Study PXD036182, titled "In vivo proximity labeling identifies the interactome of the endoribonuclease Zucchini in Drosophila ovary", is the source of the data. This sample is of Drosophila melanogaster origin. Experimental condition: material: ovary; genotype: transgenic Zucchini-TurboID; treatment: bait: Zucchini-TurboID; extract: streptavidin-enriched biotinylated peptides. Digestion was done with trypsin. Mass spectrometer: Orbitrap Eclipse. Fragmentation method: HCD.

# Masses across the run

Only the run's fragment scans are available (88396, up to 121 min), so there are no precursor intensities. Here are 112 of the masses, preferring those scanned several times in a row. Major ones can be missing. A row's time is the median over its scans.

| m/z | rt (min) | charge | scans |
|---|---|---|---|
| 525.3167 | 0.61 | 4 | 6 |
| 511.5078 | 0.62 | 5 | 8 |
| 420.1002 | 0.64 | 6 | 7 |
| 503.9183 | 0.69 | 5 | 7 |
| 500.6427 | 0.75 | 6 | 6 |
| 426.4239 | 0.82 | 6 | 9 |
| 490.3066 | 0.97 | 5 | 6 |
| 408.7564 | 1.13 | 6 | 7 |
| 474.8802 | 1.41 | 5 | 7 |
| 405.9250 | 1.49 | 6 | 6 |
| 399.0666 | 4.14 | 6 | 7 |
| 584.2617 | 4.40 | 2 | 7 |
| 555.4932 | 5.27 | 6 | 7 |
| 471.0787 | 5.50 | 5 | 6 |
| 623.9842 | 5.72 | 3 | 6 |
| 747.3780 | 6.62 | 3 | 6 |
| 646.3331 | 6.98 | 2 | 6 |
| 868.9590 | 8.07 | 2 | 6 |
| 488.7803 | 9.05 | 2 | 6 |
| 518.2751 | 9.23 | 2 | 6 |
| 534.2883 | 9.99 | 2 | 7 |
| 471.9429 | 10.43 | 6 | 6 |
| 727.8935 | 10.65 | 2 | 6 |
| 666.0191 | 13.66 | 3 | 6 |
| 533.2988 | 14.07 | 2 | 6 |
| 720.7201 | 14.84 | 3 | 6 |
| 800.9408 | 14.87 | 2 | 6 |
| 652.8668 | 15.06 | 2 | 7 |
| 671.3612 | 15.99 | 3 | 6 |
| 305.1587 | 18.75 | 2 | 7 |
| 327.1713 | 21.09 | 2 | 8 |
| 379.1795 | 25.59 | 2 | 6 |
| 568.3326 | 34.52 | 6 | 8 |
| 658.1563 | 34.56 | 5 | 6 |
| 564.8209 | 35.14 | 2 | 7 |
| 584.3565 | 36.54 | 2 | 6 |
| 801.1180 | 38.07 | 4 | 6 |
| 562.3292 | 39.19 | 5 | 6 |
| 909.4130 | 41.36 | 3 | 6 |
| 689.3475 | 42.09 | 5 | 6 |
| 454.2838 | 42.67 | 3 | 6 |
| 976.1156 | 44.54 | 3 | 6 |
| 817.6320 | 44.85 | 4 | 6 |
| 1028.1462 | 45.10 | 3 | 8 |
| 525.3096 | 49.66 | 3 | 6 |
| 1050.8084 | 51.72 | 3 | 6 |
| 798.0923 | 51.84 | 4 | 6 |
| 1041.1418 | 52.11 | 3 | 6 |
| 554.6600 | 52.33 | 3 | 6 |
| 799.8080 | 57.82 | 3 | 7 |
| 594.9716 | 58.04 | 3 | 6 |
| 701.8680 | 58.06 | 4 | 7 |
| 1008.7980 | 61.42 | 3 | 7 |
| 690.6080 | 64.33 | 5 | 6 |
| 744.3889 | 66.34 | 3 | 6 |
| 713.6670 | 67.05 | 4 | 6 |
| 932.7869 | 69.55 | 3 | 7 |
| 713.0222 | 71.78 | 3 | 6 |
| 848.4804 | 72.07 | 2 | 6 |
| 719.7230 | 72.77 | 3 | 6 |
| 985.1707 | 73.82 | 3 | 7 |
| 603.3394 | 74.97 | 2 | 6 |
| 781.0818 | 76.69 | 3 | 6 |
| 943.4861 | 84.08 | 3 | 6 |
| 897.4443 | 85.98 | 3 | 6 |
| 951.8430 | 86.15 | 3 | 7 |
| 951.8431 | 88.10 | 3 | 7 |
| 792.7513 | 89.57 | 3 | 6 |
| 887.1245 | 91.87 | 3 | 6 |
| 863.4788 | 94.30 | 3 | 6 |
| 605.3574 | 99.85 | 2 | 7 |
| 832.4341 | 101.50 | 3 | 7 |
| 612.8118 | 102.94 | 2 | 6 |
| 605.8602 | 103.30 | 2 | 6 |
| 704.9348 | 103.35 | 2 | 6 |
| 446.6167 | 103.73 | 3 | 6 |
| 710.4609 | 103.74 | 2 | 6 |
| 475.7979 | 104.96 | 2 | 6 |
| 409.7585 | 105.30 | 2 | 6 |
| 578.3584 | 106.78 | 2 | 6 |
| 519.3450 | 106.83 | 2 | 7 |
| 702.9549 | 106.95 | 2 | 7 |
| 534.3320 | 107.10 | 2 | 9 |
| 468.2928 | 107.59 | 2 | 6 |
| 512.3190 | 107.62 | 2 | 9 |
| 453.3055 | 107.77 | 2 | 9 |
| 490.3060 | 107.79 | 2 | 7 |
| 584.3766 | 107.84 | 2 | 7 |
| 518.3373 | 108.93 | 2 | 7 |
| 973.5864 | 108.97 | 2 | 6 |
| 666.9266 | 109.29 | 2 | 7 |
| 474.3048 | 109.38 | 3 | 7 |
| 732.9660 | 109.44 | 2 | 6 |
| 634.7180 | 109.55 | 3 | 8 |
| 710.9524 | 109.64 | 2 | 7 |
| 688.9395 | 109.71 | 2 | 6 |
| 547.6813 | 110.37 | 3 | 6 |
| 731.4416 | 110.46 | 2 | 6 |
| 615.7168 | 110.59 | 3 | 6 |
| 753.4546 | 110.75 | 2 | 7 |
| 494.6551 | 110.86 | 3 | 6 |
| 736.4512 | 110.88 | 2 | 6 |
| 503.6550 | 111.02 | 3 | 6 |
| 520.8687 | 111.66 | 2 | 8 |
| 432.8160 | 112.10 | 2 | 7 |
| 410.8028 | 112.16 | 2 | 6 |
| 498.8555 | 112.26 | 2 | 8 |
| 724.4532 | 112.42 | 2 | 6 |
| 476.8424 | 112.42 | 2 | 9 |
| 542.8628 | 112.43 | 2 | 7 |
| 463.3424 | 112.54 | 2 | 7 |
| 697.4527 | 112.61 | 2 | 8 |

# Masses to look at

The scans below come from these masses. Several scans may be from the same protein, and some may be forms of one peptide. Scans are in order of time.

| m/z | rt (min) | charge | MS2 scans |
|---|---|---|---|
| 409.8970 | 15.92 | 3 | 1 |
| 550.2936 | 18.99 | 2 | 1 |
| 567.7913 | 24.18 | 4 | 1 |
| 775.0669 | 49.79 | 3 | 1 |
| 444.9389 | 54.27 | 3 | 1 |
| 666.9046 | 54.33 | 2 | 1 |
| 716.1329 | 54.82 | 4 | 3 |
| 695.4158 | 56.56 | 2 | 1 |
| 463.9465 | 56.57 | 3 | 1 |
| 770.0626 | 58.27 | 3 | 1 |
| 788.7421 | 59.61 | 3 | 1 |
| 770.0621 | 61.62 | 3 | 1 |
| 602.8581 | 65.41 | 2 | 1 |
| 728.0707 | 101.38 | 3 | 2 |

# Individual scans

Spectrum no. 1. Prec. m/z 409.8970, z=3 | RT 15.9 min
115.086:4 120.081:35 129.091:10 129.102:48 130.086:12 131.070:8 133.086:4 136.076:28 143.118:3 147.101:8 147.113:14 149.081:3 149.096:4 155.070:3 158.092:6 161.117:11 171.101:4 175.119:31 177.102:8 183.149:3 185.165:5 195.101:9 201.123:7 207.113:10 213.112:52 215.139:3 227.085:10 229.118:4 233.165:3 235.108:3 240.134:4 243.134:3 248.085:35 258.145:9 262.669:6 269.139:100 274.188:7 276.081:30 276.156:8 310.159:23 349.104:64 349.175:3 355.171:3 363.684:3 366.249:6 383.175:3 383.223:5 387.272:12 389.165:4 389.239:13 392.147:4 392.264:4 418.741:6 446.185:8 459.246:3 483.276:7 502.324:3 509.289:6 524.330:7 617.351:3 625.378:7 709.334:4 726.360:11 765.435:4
Proposed peptide: K[+226.0776]KQDILEK
Assignment confidence: speculative
Other contenders: KK[+226.0776]QDILEK, speculative
Peaks accounted for, assuming the first:
- y1-H2O, 129.102
- y1, 147.113
- y3, 389.239
- y1-NH3, 130.086
- b4, 726.360
- y2-H2O, 258.145
- y2, 276.156
- b2, 483.276
- b4-NH3, 709.334
- b4^2+, 363.684
- b4-NH3^2+, 355.171
- y5, 617.351
- y4, 502.324

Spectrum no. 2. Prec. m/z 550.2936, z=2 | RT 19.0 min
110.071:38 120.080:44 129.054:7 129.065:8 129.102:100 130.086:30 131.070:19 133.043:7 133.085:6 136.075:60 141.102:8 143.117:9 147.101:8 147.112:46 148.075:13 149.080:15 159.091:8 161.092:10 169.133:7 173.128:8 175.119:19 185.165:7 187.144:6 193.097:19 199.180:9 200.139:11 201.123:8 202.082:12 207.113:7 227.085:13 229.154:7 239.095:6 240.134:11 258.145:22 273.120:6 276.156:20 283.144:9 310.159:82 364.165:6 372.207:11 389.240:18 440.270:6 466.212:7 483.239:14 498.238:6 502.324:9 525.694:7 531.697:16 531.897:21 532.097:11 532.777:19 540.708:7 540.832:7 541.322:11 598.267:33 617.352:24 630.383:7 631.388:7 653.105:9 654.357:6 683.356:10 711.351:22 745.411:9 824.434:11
Proposed peptide: K[+226.0776]QDILEK
Assignment confidence: good
Peaks accounted for:
- y1-H2O, 129.102
- y1, 147.112
- b3, 598.267
- y1-NH3, 130.086
- y5, 617.352
- b4, 711.351
- y2-H2O, 258.145
- y2, 276.156
- y3, 389.240
- b2, 483.239
- b5, 824.434
- a4, 683.356
- y6, 745.411
- y4, 502.324
- b2-NH3, 466.212

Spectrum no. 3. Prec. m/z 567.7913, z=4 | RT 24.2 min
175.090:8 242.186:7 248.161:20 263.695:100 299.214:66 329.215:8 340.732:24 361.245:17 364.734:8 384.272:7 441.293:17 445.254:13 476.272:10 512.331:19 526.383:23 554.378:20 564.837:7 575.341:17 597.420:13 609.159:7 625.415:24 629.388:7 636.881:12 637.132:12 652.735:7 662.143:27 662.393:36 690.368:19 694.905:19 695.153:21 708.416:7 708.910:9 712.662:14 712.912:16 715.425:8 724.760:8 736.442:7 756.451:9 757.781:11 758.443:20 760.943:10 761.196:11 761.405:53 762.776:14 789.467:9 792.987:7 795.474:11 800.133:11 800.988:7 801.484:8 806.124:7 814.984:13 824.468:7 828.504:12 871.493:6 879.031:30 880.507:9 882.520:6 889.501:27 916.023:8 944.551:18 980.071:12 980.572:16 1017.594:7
Proposed peptide: unassigned

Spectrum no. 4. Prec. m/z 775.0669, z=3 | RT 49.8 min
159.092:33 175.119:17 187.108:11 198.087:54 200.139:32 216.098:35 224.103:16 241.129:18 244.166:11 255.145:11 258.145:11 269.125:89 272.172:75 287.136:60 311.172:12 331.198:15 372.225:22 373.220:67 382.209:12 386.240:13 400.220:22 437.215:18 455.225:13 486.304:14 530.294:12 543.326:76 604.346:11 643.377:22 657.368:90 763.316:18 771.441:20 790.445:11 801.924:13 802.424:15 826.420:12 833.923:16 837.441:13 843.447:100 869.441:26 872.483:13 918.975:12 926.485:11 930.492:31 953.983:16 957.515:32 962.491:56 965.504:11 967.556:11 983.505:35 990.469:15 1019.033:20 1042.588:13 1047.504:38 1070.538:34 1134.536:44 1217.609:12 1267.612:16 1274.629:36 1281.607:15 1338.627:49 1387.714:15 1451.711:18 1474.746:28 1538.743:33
Proposed peptide: GASAISVAKSLGFSGM[+15.9949]WNGLTPR
Assignment confidence: firm
Peaks accounted for:
- y7, 843.447
- b4-H2O, 269.125
- y5, 543.326
- y2, 272.172
- y3, 373.220
- b4, 287.136
- y18^2+, 962.491
- b3-H2O, 198.087
- y12, 1338.627
- y10, 1134.536
- y9, 1047.504
- y12-CH4SO, 1274.629
- b3, 216.098
- y9-CH4SO, 983.505
- y10-CH4SO, 1070.538
- y14, 1538.743
- imm(W), 159.092
- AK internal, 200.139
- y18-CH4SO^2+, 930.492
- y14-CH4SO, 1474.746
- y16^2+, 869.441
- b5, 400.220
- a5, 372.225
- y19^2+, 1019.033
- y13, 1451.711
- y1, 175.119
- b17^2+, 833.923
- y18-NH3^2+, 953.983
- y11, 1281.607
- y13-CH4SO, 1387.714
- y4, 486.304
- b10, 872.483
- b12, 1042.588
- y16-CH4SO^2+, 837.441
- SVAK internal, 386.240
- b5-H2O, 382.209
- y17^2+, 918.975
- y7-NH3, 826.420
- y11-CH4SO, 1217.609
- y2-NH3, 255.145
- SVA internal, 258.145
- SV internal, 187.108
- b11-H2O, 967.556
- y8-CH4SO, 926.485

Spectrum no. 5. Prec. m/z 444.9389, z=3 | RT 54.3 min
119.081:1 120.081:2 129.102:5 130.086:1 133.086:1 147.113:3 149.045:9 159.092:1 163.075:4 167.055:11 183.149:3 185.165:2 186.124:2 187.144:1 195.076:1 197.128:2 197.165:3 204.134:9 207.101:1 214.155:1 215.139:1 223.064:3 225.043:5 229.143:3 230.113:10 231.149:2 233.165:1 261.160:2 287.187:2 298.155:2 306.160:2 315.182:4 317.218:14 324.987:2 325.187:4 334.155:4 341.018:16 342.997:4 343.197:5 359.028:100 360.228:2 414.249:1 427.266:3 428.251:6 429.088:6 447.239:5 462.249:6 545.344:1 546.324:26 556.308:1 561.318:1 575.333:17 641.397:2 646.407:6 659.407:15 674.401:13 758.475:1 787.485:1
Proposed peptide: KWFLVITQLGK
Assignment confidence: firm
Peaks accounted for:
- y5, 546.324
- b4, 575.333
- y6, 659.407
- y3, 317.218
- b5, 674.401
- y2, 204.134
- y4-NH3, 428.251
- b3, 462.249
- a5, 646.407
- y1-H2O, 129.102
- ITQ internal, 343.197
- WFL internal, 447.239
- ITQ-H2O internal, 325.187
- b2, 315.182
- y4-H2O, 427.266
- y1, 147.113
- y2-H2O, 186.124
- y6-H2O, 641.397
- a2, 287.187
- FLV internal, 360.228
- b2-NH3, 298.155
- imm(F), 120.081
- y1-NH3, 130.086
- y7, 758.475
- b6, 787.485
- imm(W), 159.092

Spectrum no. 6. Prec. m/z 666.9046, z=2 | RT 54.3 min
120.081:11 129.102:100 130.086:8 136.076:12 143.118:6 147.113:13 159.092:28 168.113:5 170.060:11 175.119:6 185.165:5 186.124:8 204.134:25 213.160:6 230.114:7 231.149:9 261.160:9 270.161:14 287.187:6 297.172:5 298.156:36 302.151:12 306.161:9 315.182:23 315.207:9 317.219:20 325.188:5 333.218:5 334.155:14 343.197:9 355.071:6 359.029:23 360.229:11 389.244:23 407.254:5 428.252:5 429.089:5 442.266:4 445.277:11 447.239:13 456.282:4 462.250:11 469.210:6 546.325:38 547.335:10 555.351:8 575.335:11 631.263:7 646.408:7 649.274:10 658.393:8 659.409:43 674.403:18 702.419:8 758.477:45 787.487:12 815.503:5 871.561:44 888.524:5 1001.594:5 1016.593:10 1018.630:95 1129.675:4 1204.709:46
Same neutral mass as scan 5, at another charge and at about the same time. The peaks in common include that scan's b5, b6, y1, y2, y3, y5, y6 and y7.
Proposed peptide: KWFLVITQLGK
Assignment confidence: firm
Peaks accounted for:
- y1-H2O, 129.102
- y9, 1018.630
- y10, 1204.709
- y7, 758.477
- y8, 871.561
- y6, 659.409
- y5, 546.325
- b2-NH3, 298.156
- imm(W), 159.092
- y2, 204.134
- b2, 315.182
- y3, 317.219
- b5, 674.403
- WF internal, 334.155
- y1, 147.113
- WFL internal, 447.239
- b6, 787.487
- imm(F), 120.081
- b3, 462.250
- b4, 575.335
- FLV internal, 360.229
- y4, 445.277
- b8, 1016.593
- a4, 547.335
- ITQ internal, 343.197
- WF-CO internal, 306.161
- FL internal, 261.160
- y1-NH3, 130.086
- parent-NH3^2+, 658.393
- y2-H2O, 186.124
- a5, 646.408
- TQ internal, 230.114
- a2, 287.187
- LV internal, 213.160
- b2-H2O, 297.172
- ITQ-H2O internal, 325.188
- y4-NH3, 428.252
- LV-CO internal, 185.165
- y9-NH3, 1001.594
- ITQL internal, 456.282
- b9, 1129.675
- VITQ internal, 442.266

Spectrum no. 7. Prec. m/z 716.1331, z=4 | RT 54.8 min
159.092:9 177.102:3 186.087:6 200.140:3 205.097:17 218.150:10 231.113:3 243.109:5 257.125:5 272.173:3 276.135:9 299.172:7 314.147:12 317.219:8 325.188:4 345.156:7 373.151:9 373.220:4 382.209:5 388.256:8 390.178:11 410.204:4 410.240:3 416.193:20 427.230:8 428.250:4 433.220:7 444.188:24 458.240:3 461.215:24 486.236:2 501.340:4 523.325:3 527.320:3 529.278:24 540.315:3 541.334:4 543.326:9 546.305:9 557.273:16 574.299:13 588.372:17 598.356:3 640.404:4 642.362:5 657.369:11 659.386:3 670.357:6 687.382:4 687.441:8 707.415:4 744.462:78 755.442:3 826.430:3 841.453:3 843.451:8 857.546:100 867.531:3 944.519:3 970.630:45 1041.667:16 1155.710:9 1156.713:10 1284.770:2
Compared with scan 4, the neutral mass is about 538.32 Da heavier. The peaks in common include that scan's y2, y3, y5 and y7.
Proposed peptide: LNQAKGASAISVAKSLGFSGMWNGLTPR
Assignment confidence: good
Peaks accounted for:
- y6, 657.369
- y5, 543.326
- imm(W), 159.092
- y7, 843.451
- b4, 427.230
- b4-NH3, 410.204
- y3, 373.220
- a2, 200.140
- y7-NH3, 826.430
- b9, 841.453
- y2, 272.173
- b20^2+, 944.519
Probably co-isolated: FGANAILGVSLAVAK/2 at m/z 715.92, with b2 205.097, y2 218.150, b3 276.135, y3 317.219, y4 388.256, b4 390.178, b5 461.215, y5 501.340, b6 574.299, y6 588.372, b7 687.382, y7 687.441, y8 744.462, y9 857.546, y10 970.630, y11 1041.667, y12 1155.710

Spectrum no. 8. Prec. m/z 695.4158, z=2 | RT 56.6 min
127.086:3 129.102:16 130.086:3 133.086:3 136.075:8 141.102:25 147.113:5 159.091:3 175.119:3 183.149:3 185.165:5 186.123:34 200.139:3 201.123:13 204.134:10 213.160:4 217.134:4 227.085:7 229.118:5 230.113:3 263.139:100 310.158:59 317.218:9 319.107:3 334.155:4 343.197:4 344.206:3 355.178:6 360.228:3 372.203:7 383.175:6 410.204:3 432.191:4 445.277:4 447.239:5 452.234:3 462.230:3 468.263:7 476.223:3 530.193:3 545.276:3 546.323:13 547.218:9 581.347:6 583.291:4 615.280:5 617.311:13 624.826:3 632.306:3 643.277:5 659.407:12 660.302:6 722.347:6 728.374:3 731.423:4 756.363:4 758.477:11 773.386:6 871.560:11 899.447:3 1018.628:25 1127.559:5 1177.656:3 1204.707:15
Relative to scan 5, the neutral mass is about 57.02 Da heavier. Recurring here: scan 5's y1, y2, y3, y5, y6 and y7. Moved by the same mass: scan 5's b2 to 372.203, b5 to 731.423.
Proposed peptide: [+57.0215]-KWFLVITQLGK
Assignment confidence: fair
Other contenders: K[+57.0215]WFLVITQLGK, speculative
Peaks accounted for, assuming the first:
- b1, 186.123
- y9, 1018.628
- y1-H2O, 129.102
- y10, 1204.707
- y5, 546.323
- y6, 659.407
- y8, 871.560
- y7, 758.477
- y2, 204.134
- y3, 317.218
- b2, 372.203
- b2-NH3, 355.178
- y1, 147.113
- WFL internal, 447.239
- b5, 731.423
- y4, 445.277
- ITQ internal, 343.197
- imm(W), 159.091
- FLV internal, 360.228
- y1-NH3, 130.086
- a2, 344.206

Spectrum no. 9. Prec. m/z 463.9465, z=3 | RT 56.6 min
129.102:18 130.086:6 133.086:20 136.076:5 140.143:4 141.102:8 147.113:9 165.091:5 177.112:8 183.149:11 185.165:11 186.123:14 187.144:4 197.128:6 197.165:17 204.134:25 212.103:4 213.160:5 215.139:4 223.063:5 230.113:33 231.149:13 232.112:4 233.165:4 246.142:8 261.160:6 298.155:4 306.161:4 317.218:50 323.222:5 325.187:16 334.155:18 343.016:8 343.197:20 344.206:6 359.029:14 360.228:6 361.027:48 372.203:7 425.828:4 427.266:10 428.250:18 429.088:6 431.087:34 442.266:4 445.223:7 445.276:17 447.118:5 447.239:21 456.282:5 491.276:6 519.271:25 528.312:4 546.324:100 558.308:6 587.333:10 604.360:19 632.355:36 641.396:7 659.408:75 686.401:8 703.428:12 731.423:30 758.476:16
Relative to scan 5, this peptide measures about 57.02 Da heavier. The peaks in common include that scan's y1, y2, y3, y5, y6 and y7. Moved by the same mass: that scan's b2 to 372.203, b3 to 519.271, b4 to 632.355, b5 to 731.423.
Proposed peptide: [+57.0215]-KWFLVITQLGK
Assignment confidence: tentative
Other contenders: K[+57.0215]WFLVITQLGK, speculative
Peaks accounted for, assuming the first:
- y5, 546.324
- y6, 659.408
- y3, 317.218
- b4, 632.355
- TQ internal, 230.113
- b5, 731.423
- y2, 204.134
- b3, 519.271
- WFL internal, 447.239
- ITQ internal, 343.197
- a4, 604.360
- WF internal, 334.155
- y4-NH3, 428.250
- y1-H2O, 129.102
- y4, 445.276
- ITQ-H2O internal, 325.187
- y7, 758.476
- b1, 186.123
- a5, 703.428
- LV-CO internal, 185.165
- y4-H2O, 427.266
- y1, 147.113
- b2, 372.203
- y6-H2O, 641.396
- FL internal, 261.160
- FLV internal, 360.228
- IT-H2O internal, 197.128
- a3, 491.276
- y1-NH3, 130.086
- a2, 344.206
- ITQL internal, 456.282
- LV internal, 213.160
- IT internal, 215.139
- FL-CO internal, 233.165
- y5-H2O, 528.312
- IT-CO internal, 187.144
- VITQ internal, 442.266
- WF-CO internal, 306.161
- TQ-H2O internal, 212.103

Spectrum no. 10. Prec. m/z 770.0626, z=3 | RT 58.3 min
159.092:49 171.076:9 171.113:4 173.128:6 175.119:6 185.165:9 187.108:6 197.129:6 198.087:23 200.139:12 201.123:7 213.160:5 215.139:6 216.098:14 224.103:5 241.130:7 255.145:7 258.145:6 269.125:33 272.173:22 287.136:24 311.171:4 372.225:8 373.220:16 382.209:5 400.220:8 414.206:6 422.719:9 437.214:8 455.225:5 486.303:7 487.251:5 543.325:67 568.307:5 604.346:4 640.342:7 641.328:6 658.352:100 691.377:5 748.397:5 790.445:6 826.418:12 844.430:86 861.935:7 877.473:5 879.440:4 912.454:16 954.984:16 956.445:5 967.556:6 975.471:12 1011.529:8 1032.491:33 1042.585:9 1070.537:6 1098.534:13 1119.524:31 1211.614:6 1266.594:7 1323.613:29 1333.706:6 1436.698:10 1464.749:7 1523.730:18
Against scan 4, this peptide measures about 15.01 Da lighter. Shared peaks include scan 4's b4, b5, b12, y1, y2, y3, y4 and y5. Moved by the same mass: that scan's y9 to 1032.491, y10 to 1119.524, y11 to 1266.594, y12 to 1323.613, y13 to 1436.698.
Proposed peptide: GASAISVAKSLGFSGMWN[+0.9840]GLTPR
Assignment confidence: firm
Peaks accounted for:
- y6, 658.352
- y7, 844.430
- y5, 543.325
- imm(W), 159.092
- b4-H2O, 269.125
- y9, 1032.491
- y10, 1119.524
- y12, 1323.613
- b4, 287.136
- b3-H2O, 198.087
- y2, 272.173
- y14, 1523.730
- y3, 373.220
- y18^2+, 954.984
- b3, 216.098
- AK internal, 200.139
- y8, 975.471
- y15^2+, 826.418
- y13, 1436.698
- b12, 1042.585
- y7^2+, 422.719
- a5, 372.225
- y19^2+, 1011.529
- b5, 400.220
- IS internal, 201.123
- b16, 1464.749
- y16^2+, 861.935
- y11, 1266.594
- y4, 486.303
- y2-NH3, 255.145
- y6-H2O, 640.342
- IS-CO internal, 173.128
- SV internal, 187.108
- y1, 175.119
- LT internal, 215.139
- y7-NH3^2+, 414.206
- LT-H2O internal, 197.129
- y6-NH3, 641.328
- SVA internal, 258.145
- b11-H2O, 967.556
- b15, 1333.706
- b6, 487.251
- b7-H2O, 568.307
- b5-H2O, 382.209
- VA internal, 171.113

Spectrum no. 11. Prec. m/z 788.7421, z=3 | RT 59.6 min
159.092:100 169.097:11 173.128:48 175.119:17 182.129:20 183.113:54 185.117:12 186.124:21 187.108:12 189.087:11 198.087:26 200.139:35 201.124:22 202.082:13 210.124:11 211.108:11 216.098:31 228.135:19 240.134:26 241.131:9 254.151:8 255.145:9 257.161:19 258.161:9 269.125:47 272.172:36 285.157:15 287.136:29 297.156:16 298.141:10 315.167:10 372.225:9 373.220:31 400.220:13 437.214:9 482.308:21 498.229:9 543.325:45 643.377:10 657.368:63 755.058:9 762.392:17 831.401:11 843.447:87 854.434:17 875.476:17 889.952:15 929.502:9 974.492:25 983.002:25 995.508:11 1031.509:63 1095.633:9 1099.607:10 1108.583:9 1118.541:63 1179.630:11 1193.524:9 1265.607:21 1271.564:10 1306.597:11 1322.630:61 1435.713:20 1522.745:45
Compared with scan 4, the neutral mass is about 41.03 Da heavier. Shared peaks include scan 4's b3, b4, b5, y1, y2, y3, y5 and y7. Moved by the same mass, divided by the ion's charge: that scan's b17^2+ to 854.434, y11 to 1322.630 (y12 here), y16^2+ to 889.952, y18^2+ to 983.002.
Proposed peptide: GASAISVAK[+57.0215]SLGFSGMWNGLTPR
Assignment confidence: fair
Peaks accounted for:
- imm(W), 159.092
- y7, 843.447
- y9, 1031.509
- y10, 1118.541
- y12, 1322.630
- IS-H2O internal, 183.113
- IS-CO internal, 173.128
- b4-H2O, 269.125
- y14, 1522.745
- y5, 543.325
- y2, 272.172
- y3, 373.220
- b3, 216.098
- b4, 287.136
- b3-H2O, 198.087
- y8, 974.492
- y18^2+, 983.002
- IS internal, 201.124
- y11, 1265.607
- y13, 1435.713
- AK[+57.0215] internal, 257.161
- b17^2+, 854.434
- y1, 175.119
- NGL internal, 285.157
- y16^2+, 889.952
- b5, 400.220
- SV internal, 187.108
- SV-H2O internal, 169.097
- b12, 1099.607
- b10, 929.502
- y2-NH3, 255.145
- a5, 372.225

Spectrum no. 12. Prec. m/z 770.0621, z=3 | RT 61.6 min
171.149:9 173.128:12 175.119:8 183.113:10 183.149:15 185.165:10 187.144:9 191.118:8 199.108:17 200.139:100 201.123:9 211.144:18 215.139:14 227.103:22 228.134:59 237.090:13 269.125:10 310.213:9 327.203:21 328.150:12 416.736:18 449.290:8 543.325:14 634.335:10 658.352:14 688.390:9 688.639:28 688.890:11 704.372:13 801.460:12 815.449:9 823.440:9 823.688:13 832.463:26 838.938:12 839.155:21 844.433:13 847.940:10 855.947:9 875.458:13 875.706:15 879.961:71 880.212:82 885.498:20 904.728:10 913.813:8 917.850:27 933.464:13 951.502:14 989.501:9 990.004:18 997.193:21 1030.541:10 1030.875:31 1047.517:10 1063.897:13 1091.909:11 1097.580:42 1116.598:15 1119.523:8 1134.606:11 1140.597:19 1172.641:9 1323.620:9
Same precursor as scan 10, but 3 min later. Recurring here: that scan's y1, y5, y6, y7, y10 and y12.
Proposed peptide: GASAISVAKSLGFSGMWN[+0.9840]GLTPR
Assignment confidence: good
Peaks accounted for:
- y6, 658.352
- y5, 543.325
- y7, 844.433
- b4-H2O, 269.125
- b13-NH3, 1172.641
- y12, 1323.620
- y10, 1119.523
- y1, 175.119

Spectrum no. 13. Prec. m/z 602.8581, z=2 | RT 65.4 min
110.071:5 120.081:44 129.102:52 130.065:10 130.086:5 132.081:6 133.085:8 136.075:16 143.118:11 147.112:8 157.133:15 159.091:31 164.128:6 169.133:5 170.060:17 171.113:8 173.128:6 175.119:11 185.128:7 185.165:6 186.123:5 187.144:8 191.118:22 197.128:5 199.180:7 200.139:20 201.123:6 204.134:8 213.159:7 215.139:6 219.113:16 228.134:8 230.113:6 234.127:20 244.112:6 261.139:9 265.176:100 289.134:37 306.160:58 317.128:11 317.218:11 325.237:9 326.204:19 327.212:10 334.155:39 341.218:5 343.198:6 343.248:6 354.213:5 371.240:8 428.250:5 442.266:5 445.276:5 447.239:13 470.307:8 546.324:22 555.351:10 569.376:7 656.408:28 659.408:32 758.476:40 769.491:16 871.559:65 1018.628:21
Compared with scan 6, this peptide measures about 128.09 Da lighter. Recurring here: that scan's y2, y3, y4, y5, y6, y7, y8 and y9. Shifted by that mass: scan 6's b3 to 334.155 (b2 here), b4 to 447.239 (b3 here).
Proposed peptide: WFLVITQLGK
Assignment confidence: firm
Peaks accounted for:
- y8, 871.559
- a2, 306.160
- y1-H2O, 129.102
- imm(F), 120.081
- y7, 758.476
- b2, 334.155
- y6, 659.408
- imm(W), 159.091
- y5, 546.324
- y9, 1018.628
- b3, 447.239
- y3, 317.218
- y1, 147.112
- y2, 204.134
- ITQ internal, 343.198
- y4, 445.276
- y4-NH3, 428.250
- y1-NH3, 130.086
- y2-H2O, 186.123
- VITQ internal, 442.266

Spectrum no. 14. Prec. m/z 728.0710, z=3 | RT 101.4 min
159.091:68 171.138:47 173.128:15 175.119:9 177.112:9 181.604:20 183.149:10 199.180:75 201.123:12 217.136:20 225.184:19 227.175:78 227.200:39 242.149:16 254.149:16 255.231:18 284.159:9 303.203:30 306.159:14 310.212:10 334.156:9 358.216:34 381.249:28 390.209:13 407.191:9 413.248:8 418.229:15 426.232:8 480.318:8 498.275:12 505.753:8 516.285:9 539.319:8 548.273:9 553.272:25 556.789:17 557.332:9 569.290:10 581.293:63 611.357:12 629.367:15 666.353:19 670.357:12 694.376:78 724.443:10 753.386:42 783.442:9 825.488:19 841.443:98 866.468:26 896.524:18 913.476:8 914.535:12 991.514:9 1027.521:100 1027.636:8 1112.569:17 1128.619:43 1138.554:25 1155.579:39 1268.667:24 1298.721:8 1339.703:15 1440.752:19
Proposed peptide: IIMIGTLTALQWFIYDGVK
Assignment confidence: firm
Peaks accounted for:
- y8, 1027.521
- y7, 841.443
- b2, 227.175
- y6, 694.376
- a2, 199.180
- imm(W), 159.091
- y5, 581.293
- y9, 1155.579
- b3, 358.216
- y3, 303.203
- y9-NH3, 1138.554
- y10, 1268.667
- b8-H2O, 825.488
- y12, 1440.752
- b9-H2O, 896.524
- LQ internal, 242.149
- b6, 629.367
- y4, 418.229
- y11, 1339.703
- WF-CO internal, 306.159
- b9, 914.535
- b6-H2O, 611.357
- y11^2+, 670.357
- y9-H2O^2+, 569.290
- b7-H2O, 724.443
- WF internal, 334.156
- y8-NH3^2+, 505.753

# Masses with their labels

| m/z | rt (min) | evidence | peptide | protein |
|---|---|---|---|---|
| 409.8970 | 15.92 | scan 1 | K[+226.0776]KQDILEK (only a guess) | nudC, if the peptide is right |
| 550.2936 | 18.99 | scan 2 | K[+226.0776]QDILEK | nudC (or a close relative) |
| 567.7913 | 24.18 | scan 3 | unlabelled | - |
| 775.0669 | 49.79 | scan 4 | GASAISVAKSLGFSGM[+15.9949]WNGLTPR | Mpcp2 |
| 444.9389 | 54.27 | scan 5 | KWFLVITQLGK | AT13539p (Q9VPP7) |
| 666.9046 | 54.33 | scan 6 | KWFLVITQLGK | AT13539p (Q9VPP7) |
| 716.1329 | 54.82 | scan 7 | LNQAKGASAISVAKSLGFSGMWNGLTPR | Mpcp2 |
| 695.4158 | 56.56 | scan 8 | [+57.0215]-KWFLVITQLGK (site uncertain) | AT13539p (Q9VPP7) |
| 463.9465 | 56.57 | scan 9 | [+57.0215]-KWFLVITQLGK (site uncertain) | AT13539p (Q9VPP7) |
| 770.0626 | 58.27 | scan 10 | GASAISVAKSLGFSGMWN[+0.9840]GLTPR | Mpcp2 |
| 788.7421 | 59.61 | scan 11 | GASAISVAK[+57.0215]SLGFSGMWNGLTPR (uncertain) | Mpcp2, if the peptide is right |
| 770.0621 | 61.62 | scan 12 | GASAISVAKSLGFSGMWN[+0.9840]GLTPR | Mpcp2 |
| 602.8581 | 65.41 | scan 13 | WFLVITQLGK | AT13539p (Q9VPP7) |
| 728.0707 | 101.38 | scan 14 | IIMIGTLTALQWFIYDGVK | Mpcp2 |

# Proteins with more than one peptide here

- Scans 4, 7, 10, 12 and 14: 3 peptides of Phosphate carrier protein, mitochondrial (Mpcp2, Q0E8E8). These scans cover residues 288-334 of its 356 residues. Scan 11 may belong here too.
- Scans 5, 6, 8, 9 and 13: 2 peptides of AT13539p (BcDNA:AT13539, Q9VPP7). These scans cover residues 36-46 of its 141 residues.